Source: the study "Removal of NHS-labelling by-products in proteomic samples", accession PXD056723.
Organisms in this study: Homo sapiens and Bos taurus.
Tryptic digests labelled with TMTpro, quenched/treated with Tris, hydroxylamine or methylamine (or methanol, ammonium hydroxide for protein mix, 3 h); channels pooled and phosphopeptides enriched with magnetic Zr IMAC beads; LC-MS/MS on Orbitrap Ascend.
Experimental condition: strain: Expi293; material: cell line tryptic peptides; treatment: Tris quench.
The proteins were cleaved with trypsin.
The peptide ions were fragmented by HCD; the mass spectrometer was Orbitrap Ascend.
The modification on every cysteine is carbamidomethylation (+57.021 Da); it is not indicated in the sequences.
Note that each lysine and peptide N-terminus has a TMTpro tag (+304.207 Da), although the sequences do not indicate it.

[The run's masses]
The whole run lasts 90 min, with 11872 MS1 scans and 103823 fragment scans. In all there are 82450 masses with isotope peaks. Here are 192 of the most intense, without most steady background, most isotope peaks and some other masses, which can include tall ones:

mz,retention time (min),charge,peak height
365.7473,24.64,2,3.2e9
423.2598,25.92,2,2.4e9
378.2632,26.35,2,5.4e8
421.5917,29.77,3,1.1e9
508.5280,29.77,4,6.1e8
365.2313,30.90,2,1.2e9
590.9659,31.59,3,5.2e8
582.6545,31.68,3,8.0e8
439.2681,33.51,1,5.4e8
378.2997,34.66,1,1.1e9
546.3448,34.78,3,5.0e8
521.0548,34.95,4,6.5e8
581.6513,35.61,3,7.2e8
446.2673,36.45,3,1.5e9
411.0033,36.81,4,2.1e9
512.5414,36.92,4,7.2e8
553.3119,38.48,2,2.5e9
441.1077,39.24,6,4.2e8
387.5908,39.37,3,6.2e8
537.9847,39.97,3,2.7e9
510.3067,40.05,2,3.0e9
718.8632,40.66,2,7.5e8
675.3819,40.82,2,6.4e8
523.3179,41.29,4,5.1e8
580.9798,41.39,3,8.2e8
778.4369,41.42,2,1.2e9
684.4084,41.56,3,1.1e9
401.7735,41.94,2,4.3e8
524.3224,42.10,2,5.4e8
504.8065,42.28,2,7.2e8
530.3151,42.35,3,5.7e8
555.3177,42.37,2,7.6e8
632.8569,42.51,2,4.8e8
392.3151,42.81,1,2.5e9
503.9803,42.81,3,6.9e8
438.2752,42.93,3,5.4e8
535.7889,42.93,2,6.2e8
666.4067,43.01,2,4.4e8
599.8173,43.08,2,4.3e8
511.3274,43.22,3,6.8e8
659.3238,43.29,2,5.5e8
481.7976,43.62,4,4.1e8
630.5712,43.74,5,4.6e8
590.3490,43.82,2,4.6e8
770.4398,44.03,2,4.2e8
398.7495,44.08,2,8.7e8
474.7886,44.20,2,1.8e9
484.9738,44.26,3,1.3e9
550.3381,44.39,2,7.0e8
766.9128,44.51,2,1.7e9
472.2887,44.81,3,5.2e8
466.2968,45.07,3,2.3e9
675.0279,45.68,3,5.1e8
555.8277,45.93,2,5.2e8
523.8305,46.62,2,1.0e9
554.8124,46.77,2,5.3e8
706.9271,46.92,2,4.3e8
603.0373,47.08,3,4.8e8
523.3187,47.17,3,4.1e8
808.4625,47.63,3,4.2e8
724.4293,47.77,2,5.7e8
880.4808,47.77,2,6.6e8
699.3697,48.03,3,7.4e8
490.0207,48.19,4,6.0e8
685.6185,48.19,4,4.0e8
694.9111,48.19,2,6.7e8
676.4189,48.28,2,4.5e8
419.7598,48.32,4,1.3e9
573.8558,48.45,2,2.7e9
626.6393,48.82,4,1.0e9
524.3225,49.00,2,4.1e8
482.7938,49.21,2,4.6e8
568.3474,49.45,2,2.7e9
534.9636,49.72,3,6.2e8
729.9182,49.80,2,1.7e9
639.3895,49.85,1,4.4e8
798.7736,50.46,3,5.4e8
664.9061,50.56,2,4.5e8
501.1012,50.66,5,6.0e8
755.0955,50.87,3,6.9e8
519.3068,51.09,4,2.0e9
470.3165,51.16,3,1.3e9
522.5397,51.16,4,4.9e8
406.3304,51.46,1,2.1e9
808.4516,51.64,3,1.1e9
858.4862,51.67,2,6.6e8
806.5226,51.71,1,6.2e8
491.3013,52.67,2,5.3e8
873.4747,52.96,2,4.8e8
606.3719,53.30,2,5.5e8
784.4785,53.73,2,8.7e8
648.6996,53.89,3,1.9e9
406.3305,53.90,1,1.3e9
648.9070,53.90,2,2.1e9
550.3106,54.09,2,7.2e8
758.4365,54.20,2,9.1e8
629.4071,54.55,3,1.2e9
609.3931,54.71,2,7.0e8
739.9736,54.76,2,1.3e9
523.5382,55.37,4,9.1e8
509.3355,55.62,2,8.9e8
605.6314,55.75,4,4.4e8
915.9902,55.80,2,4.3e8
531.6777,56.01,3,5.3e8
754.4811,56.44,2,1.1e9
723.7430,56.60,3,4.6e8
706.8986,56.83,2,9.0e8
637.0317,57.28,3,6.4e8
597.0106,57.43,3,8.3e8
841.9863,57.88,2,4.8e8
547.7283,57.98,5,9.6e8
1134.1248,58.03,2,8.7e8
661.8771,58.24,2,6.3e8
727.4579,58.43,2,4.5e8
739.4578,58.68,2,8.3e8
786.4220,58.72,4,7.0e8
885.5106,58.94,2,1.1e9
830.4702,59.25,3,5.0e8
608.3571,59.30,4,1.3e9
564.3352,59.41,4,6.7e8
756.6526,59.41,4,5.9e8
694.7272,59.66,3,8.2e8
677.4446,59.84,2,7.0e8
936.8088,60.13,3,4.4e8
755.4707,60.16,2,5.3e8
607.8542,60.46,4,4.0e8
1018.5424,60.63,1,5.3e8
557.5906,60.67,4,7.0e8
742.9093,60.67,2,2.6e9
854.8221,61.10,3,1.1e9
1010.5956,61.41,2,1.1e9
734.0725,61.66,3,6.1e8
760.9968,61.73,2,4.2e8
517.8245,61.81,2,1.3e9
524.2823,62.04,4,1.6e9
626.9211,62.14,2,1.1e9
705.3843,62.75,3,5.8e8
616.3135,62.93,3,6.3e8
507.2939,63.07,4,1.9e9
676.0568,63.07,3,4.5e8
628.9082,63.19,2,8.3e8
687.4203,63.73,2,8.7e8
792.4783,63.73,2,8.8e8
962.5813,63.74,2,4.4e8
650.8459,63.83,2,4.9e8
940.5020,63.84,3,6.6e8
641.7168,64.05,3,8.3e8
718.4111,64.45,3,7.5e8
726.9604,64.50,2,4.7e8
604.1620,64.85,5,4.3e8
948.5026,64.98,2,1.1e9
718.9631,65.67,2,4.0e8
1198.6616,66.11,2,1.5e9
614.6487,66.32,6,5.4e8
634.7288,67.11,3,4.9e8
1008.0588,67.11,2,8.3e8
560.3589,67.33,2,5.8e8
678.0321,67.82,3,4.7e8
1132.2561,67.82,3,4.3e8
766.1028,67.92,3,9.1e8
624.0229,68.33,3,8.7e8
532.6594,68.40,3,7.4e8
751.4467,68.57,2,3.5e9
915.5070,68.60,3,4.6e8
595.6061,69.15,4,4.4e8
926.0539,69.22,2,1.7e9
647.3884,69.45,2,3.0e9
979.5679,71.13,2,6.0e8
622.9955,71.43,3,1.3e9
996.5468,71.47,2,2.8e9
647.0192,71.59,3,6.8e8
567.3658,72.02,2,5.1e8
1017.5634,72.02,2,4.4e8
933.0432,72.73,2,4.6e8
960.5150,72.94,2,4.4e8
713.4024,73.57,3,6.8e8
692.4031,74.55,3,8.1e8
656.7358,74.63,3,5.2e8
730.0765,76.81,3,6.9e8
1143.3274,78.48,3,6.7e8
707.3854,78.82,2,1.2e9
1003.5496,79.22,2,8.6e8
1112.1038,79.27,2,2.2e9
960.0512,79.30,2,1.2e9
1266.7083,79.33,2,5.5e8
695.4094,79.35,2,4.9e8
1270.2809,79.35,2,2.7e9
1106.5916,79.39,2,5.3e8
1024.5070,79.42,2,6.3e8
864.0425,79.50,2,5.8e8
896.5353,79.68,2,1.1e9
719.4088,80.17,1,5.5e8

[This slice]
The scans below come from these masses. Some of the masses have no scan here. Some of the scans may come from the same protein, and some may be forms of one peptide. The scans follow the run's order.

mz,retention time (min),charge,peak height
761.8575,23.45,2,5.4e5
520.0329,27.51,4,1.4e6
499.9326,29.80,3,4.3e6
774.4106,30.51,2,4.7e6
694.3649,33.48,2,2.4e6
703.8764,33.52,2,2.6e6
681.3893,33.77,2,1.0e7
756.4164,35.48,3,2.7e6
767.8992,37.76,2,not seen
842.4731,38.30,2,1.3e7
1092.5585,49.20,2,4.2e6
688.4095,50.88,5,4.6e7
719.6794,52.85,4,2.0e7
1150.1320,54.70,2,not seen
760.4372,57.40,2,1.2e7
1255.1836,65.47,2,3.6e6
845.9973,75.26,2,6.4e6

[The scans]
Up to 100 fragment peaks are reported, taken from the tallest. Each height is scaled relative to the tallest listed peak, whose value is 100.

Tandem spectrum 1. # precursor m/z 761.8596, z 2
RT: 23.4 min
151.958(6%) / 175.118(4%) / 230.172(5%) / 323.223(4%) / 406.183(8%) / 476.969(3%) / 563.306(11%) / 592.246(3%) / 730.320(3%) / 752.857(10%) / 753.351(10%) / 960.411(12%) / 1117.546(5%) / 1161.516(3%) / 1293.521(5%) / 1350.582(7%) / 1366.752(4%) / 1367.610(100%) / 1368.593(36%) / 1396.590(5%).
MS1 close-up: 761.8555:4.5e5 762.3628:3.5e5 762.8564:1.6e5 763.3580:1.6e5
Rank 1: GNSPPSSGEACR
Conf.: probable, 90%
Peak labels:
- 175.118: y1
- 406.183: y3
- 592.246: y5
- 960.411: y9
- 563.306: b3
- 1117.546: b9
- 752.857: precursor-H2O^2
- 753.351: precursor-NH3^2

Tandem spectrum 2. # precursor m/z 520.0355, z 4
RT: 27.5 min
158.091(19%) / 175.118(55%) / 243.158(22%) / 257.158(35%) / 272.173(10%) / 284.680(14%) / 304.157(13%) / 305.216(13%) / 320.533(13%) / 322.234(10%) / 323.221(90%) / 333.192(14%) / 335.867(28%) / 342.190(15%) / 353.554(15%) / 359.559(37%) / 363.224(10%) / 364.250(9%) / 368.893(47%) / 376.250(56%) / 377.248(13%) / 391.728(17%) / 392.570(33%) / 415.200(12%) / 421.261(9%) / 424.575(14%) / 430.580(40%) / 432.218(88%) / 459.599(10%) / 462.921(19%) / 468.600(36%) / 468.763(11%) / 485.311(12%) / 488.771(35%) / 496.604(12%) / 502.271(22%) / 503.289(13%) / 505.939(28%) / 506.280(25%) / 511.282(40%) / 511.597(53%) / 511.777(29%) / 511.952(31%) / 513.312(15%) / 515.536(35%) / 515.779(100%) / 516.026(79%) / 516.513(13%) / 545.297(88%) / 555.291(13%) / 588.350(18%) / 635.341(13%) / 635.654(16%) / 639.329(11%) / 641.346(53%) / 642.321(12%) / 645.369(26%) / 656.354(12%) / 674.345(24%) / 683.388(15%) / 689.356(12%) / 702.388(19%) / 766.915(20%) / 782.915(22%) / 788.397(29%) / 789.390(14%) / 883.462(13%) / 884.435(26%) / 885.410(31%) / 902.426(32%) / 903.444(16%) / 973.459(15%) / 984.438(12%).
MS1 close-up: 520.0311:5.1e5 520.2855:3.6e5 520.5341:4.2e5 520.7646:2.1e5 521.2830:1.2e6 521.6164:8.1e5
Rank 1: not identified

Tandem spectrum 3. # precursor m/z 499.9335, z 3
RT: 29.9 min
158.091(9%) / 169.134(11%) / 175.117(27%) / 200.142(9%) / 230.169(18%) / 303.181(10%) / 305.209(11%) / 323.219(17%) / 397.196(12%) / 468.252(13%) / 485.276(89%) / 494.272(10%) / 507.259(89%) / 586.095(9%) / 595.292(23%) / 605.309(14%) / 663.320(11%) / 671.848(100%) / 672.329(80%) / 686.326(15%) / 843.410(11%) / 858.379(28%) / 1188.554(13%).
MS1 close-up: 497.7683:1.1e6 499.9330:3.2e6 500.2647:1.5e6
Rank 1: no peptide assigned

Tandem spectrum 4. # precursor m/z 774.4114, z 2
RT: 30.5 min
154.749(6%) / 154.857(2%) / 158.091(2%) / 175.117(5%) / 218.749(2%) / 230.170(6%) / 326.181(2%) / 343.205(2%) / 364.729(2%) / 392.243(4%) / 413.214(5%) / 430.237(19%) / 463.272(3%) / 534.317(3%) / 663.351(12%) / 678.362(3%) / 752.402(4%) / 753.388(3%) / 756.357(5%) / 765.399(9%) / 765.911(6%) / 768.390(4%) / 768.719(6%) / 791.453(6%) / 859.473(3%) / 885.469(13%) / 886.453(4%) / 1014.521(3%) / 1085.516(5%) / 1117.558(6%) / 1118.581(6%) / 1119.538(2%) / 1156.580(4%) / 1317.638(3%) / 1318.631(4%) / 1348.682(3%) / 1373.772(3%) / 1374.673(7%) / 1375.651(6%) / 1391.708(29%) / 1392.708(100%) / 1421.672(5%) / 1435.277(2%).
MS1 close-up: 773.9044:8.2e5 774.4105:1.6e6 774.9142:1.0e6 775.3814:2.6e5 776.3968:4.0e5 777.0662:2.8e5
Rank 1: SAAEPVASTPASR
Conf.: confident, 99%
Peak labels:
- 175.117: y1
- 430.237: y4
- 885.469: y9
- 1014.521: y10
- 1156.580: y12
- 392.243: b1
- 463.272: b2
- 534.317: b3
- 663.351: b4
- 859.473: b6
- 1118.581: b9
- 158.091: y1-NH3
- 413.214: y4-NH3
- 765.399: precursor-H2O^2
- 765.911: precursor-NH3^2

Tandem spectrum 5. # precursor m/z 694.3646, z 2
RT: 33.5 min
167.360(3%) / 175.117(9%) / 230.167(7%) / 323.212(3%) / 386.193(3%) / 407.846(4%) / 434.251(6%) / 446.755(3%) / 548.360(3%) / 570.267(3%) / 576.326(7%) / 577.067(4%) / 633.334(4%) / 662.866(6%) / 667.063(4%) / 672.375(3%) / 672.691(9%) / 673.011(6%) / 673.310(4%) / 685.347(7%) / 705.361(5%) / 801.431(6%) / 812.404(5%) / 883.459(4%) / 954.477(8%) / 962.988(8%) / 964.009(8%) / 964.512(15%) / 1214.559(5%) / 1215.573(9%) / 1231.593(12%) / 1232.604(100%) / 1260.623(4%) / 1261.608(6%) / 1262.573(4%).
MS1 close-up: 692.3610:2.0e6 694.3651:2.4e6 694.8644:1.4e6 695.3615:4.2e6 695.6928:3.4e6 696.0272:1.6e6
Rank 1: EAAGPAPSPMR
Conf.: confident, 99%
Peak labels:
- 175.117: y1
- 812.404: y8
- 954.477: y10
- 434.251: b1
- 576.326: b3
- 801.431: b6
- 570.267: y5-NH3
- 685.347: precursor-H2O^2

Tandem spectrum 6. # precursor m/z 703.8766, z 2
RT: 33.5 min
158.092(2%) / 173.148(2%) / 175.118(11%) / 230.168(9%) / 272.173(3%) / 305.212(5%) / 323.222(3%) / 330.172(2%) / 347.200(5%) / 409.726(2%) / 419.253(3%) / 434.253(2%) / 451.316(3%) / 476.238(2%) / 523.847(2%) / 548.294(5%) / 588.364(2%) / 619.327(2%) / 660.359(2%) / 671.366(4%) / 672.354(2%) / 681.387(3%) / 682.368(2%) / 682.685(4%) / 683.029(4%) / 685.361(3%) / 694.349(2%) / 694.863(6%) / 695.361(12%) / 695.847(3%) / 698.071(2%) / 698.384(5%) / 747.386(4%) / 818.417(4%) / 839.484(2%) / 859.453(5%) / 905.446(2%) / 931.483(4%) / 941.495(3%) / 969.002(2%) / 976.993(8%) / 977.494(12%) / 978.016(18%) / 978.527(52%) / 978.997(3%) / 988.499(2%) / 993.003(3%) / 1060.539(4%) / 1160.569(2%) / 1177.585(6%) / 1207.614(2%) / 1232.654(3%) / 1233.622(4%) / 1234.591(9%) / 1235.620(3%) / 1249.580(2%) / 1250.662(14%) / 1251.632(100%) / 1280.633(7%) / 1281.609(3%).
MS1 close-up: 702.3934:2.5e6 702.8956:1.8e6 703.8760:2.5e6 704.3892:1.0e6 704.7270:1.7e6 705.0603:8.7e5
Rank 1: NEAQAIETAR
Conf.: confident, 99%
Peak labels:
- 175.118: y1
- 347.200: y3
- 476.238: y4
- 660.359: y6
- 859.453: y8
- 988.499: y9
- 419.253: b1
- 548.294: b2
- 619.327: b3
- 747.386: b4
- 818.417: b5
- 1060.539: b7
- 1232.654: b9
- 158.092: y1-NH3
- 330.172: y3-NH3
- 694.863: precursor-H2O^2
- 695.361: precursor-NH3^2
- 305.212: cleaved tag

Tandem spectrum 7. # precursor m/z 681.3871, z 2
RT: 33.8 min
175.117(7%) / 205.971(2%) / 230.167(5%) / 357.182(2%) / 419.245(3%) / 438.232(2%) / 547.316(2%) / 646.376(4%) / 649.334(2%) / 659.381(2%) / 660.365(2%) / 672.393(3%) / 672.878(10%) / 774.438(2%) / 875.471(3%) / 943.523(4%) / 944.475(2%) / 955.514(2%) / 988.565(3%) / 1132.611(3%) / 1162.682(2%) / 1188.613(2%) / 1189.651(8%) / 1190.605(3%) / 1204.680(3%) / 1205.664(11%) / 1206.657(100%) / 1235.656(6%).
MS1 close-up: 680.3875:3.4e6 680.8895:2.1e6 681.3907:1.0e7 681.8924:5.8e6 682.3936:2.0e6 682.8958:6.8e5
Rank 1: NGAVQTIAQR
Conf.: confident, 99%
Peak labels:
- 175.117: y1
- 943.523: y9
- 547.316: b3
- 646.376: b4
- 774.438: b5
- 988.565: b7
- 357.182: y3-NH3
- 672.878: precursor-NH3^2

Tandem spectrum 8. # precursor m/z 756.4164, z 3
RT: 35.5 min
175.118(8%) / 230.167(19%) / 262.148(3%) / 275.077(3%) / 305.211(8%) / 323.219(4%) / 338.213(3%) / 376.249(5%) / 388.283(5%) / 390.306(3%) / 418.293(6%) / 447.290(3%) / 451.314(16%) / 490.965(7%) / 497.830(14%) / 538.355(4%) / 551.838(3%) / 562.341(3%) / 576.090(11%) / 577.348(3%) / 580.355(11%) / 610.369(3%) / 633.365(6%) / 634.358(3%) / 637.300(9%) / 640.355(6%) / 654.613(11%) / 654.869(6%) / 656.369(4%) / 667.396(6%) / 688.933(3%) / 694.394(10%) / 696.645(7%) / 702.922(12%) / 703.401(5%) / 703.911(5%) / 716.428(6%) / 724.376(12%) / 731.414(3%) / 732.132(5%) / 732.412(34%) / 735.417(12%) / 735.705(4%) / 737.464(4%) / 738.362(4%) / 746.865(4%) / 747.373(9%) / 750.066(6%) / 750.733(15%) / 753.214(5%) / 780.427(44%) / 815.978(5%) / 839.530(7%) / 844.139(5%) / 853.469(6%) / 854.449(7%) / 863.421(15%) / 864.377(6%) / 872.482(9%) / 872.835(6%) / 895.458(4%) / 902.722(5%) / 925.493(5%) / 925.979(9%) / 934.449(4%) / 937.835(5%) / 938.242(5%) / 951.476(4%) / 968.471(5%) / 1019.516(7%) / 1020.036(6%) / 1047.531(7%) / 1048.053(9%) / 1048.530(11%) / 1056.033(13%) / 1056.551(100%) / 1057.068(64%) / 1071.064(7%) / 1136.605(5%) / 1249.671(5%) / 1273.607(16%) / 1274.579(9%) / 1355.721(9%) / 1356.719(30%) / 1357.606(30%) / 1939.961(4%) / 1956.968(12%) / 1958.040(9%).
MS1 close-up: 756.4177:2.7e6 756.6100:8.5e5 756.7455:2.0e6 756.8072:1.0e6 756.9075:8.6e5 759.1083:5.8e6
Rank 1: LSGKPQNAPEGYQNR
Conf.: possible, 50%
Peak labels:
- 175.118: y1
- 637.300: y5
- 934.449: y8
- 1273.607: y11
- 925.493: y14^2
- 418.293: b1
- 562.341: b3
- 497.830: b4^2
- 667.396: b7^2
- 702.922: b8^2
- 815.978: b10^2
- 390.306: a1
- 750.733: precursor-NH3^3
- 305.211: cleaved tag

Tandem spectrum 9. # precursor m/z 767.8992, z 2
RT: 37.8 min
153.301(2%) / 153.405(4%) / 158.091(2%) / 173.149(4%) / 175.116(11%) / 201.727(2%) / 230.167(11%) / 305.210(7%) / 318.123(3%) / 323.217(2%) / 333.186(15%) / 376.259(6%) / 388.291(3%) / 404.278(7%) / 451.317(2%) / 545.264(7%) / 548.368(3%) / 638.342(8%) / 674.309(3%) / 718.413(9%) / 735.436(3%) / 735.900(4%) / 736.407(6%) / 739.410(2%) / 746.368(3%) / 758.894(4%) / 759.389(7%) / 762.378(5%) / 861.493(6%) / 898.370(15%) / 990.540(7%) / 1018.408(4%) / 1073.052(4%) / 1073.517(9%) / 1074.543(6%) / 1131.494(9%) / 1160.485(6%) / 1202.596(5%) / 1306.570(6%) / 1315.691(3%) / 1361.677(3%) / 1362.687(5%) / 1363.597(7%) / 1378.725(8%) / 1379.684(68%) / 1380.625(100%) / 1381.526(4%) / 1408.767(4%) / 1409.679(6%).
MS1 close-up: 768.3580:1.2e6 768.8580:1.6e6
Rank 1: VLSQEEPDSAR
Conf.: confident, 99%
Peak labels:
- 175.116: y1
- 333.186: y3
- 545.264: y5
- 674.309: y6
- 404.278: b1
- 861.493: b5
- 990.540: b6
- 1202.596: b8
- 158.091: y1-NH3
- 758.894: precursor-H2O^2
- 759.389: precursor-NH3^2
- 305.210: cleaved tag

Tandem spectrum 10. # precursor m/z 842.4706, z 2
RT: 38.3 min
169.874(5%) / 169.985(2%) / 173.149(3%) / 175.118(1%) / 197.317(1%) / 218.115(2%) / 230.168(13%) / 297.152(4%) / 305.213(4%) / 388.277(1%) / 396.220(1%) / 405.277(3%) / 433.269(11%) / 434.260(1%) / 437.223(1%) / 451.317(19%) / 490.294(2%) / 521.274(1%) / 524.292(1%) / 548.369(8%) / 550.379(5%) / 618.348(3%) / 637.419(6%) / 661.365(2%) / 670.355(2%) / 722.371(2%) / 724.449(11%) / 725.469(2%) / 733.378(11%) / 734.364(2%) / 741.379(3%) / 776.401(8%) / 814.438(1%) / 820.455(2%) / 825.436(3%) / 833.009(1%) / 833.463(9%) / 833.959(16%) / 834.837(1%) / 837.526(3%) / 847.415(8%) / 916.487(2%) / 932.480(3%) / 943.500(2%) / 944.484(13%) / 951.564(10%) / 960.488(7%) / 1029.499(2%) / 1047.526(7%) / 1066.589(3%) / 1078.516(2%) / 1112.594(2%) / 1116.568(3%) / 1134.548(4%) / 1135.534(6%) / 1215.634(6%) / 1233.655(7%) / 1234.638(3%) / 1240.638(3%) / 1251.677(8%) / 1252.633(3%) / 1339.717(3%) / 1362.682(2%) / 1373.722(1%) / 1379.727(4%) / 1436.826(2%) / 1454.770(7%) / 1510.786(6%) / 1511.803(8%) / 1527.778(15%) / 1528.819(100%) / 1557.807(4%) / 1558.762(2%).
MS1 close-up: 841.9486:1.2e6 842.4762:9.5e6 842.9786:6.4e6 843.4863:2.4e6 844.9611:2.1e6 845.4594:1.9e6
Rank 1: QGQDNLSSVK
Conf.: confident, 99%
Peak labels:
- 451.317: y1
- 550.379: y2
- 637.419: y3
- 724.449: y4
- 837.526: y5
- 951.564: y6
- 1066.589: y7
- 1251.677: y9
- 433.269: b1
- 490.294: b2
- 618.348: b3
- 733.378: b4
- 847.415: b5
- 960.488: b6
- 1047.526: b7
- 1134.548: b8
- 1233.655: b9
- 1234.638: y9-NH3
- 1029.499: b7-H2O
- 1116.568: b8-H2O
- 1215.634: b9-H2O
- 405.277: a1
- 833.463: precursor-H2O^2
- 833.959: precursor-NH3^2
- 305.213: cleaved tag

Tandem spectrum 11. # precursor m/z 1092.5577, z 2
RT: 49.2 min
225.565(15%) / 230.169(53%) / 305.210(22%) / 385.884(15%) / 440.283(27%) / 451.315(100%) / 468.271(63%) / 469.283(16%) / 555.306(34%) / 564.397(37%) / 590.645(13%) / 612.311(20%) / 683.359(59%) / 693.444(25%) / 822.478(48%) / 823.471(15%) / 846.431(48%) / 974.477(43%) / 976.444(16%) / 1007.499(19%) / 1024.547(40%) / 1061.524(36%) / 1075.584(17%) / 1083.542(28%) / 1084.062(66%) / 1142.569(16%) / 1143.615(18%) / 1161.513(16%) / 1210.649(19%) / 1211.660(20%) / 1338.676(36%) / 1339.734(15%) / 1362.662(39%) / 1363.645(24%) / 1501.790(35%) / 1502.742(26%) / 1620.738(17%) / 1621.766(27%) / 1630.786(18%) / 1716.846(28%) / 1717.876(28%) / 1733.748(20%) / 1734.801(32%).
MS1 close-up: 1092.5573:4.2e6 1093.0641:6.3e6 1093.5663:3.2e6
Rank 1: YSGAYGASVSDEELK
Conf.: confident, 99%
Peak labels:
- 451.315: y1
- 564.397: y2
- 693.444: y3
- 822.478: y4
- 1024.547: y6
- 1210.649: y8
- 1501.790: y11
- 1716.846: y14
- 468.271: b1
- 555.306: b2
- 683.359: b4
- 846.431: b5
- 974.477: b7
- 1061.524: b8
- 1362.662: b11
- 1620.738: b13
- 1142.569: b9-H2O
- 440.283: a1
- 1084.062: precursor-NH3^2
- 305.210: cleaved tag
- 1211.660: y8 13C

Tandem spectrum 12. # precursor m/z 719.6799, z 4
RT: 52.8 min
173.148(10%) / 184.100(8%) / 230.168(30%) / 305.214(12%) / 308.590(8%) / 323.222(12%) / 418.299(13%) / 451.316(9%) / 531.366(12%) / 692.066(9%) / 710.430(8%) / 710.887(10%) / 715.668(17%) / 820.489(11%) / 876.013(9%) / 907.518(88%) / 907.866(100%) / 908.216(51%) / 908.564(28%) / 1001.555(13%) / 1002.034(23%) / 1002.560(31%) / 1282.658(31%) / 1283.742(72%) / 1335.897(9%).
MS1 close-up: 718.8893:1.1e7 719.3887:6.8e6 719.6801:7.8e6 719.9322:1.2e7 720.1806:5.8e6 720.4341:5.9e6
Rank 1: no confident match

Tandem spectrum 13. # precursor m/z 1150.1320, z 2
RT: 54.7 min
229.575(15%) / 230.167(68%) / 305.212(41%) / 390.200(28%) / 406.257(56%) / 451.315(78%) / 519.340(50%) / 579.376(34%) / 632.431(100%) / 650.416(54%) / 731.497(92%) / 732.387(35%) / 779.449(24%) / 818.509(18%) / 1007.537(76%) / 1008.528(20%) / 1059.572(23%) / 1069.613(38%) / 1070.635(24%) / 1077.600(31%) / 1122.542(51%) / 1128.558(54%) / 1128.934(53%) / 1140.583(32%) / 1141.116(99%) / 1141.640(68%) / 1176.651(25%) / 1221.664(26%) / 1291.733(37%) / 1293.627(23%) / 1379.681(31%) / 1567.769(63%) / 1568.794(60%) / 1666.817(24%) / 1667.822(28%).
Rank 1: no peptide assigned

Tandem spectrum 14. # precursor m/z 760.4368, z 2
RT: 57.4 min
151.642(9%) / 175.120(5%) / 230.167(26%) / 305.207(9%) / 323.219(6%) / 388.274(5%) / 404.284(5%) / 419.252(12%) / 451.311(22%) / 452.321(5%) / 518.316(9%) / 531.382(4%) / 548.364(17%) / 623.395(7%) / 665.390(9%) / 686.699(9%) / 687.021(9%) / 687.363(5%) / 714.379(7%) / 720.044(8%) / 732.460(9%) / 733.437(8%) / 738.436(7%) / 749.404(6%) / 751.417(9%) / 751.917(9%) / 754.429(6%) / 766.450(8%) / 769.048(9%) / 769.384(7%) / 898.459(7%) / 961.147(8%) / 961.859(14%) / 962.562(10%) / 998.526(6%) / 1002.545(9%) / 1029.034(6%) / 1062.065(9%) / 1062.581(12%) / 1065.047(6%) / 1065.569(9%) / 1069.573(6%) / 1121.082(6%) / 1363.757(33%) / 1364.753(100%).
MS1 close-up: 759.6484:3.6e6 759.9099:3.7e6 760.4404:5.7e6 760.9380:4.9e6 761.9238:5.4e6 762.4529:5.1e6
Rank 1: NVFTMTAK
Conf.: confident, 99%
Peak labels:
- 451.311: y1
- 623.395: y3
- 754.429: y4
- 1002.545: y6
- 419.252: b1
- 518.316: b2
- 665.390: b3
- 766.450: b4
- 998.526: b6
- 1069.573: b7
- 749.404: b4-NH3
- 738.436: a4
- 751.417: precursor-H2O^2
- 751.917: precursor-NH3^2

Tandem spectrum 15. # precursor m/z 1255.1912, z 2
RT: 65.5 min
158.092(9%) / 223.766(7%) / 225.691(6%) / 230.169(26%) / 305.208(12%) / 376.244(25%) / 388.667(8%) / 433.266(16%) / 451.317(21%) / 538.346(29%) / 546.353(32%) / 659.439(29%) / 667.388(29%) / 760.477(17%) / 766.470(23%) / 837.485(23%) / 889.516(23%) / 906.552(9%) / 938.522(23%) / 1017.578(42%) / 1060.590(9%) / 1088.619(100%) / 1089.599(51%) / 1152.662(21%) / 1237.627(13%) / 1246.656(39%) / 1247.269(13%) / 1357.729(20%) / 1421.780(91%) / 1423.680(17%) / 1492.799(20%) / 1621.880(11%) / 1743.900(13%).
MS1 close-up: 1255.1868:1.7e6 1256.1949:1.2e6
Rank 1: AGLLTEQAPGDTLTAVESK
Conf.: confident, 99%
Peak labels:
- 451.317: y1
- 538.346: y2
- 667.388: y3
- 766.470: y4
- 837.485: y5
- 938.522: y6
- 1152.662: y8
- 1421.780: y11
- 1492.799: y12
- 376.244: b1
- 433.266: b2
- 546.353: b3
- 659.439: b4
- 760.477: b5
- 889.516: b6
- 1017.578: b7
- 1088.619: b8
- 1357.729: b11
- 1743.900: b15
- 1246.656: precursor-NH3^2
- 305.208: cleaved tag

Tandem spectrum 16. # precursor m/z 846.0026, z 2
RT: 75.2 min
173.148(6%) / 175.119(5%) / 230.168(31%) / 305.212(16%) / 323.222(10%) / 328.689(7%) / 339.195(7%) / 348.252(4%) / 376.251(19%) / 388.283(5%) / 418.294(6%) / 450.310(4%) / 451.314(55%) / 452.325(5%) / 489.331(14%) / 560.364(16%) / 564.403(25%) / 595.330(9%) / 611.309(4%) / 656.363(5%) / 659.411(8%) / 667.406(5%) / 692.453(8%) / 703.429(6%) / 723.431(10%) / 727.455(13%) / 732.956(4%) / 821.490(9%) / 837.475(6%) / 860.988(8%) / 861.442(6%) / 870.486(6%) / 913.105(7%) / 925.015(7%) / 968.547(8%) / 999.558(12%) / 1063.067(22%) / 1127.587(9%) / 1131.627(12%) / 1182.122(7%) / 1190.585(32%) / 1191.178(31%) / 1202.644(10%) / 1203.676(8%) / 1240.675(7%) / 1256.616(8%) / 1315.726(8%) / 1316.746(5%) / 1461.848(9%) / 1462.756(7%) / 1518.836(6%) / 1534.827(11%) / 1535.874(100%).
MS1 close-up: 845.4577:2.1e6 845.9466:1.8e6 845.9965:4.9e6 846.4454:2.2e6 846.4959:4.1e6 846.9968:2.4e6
Rank 1: ALAYFEQLK
Conf.: confident, 99%
Peak labels:
- 451.314: y1
- 564.403: y2
- 692.453: y3
- 821.490: y4
- 968.547: y5
- 1131.627: y6
- 1202.644: y7
- 1315.726: y8
- 376.251: b1
- 489.331: b2
- 560.364: b3
- 723.431: b4
- 870.486: b5
- 999.558: b6
- 1127.587: b7
- 1240.675: b8
- 348.252: a1
- 837.475: precursor-NH3^2
- 305.212: cleaved tag

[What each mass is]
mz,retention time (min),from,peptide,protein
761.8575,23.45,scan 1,GNSPPSSGEACR,NAA10
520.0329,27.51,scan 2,unknown,-
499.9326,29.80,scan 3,unknown,-
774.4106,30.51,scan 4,SAAEPVASTPASR,CSNK1E
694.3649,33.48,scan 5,EAAGPAPSPMR,CDC20
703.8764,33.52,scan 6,NEAQAIETAR,UBE2N (or a close relative)
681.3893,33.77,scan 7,NGAVQTIAQR,MRPS5
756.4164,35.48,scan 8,LSGKPQNAPEGYQNR (only a guess),"CDC20, if the peptide is right"
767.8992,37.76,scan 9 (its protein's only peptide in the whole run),VLSQEEPDSAR,SLC16A10 (rests on one peptide)
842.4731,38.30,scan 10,QGQDNLSSVK,ERP29
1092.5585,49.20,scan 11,YSGAYGASVSDEELK,CHCHD3
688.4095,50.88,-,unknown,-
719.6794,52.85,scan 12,unknown,-
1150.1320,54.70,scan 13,unknown,-
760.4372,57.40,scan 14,NVFTMTAK,MRPS5
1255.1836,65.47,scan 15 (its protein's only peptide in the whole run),AGLLTEQAPGDTLTAVESK,VPS33B (rests on one peptide)
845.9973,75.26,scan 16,ALAYFEQLK,XPOT

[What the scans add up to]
- Scans 7 and 14: 2 peptides of Small ribosomal subunit protein uS5m (MRPS5, P82675). These scans cover residues 151-160 and 227-234 of its 430 residues.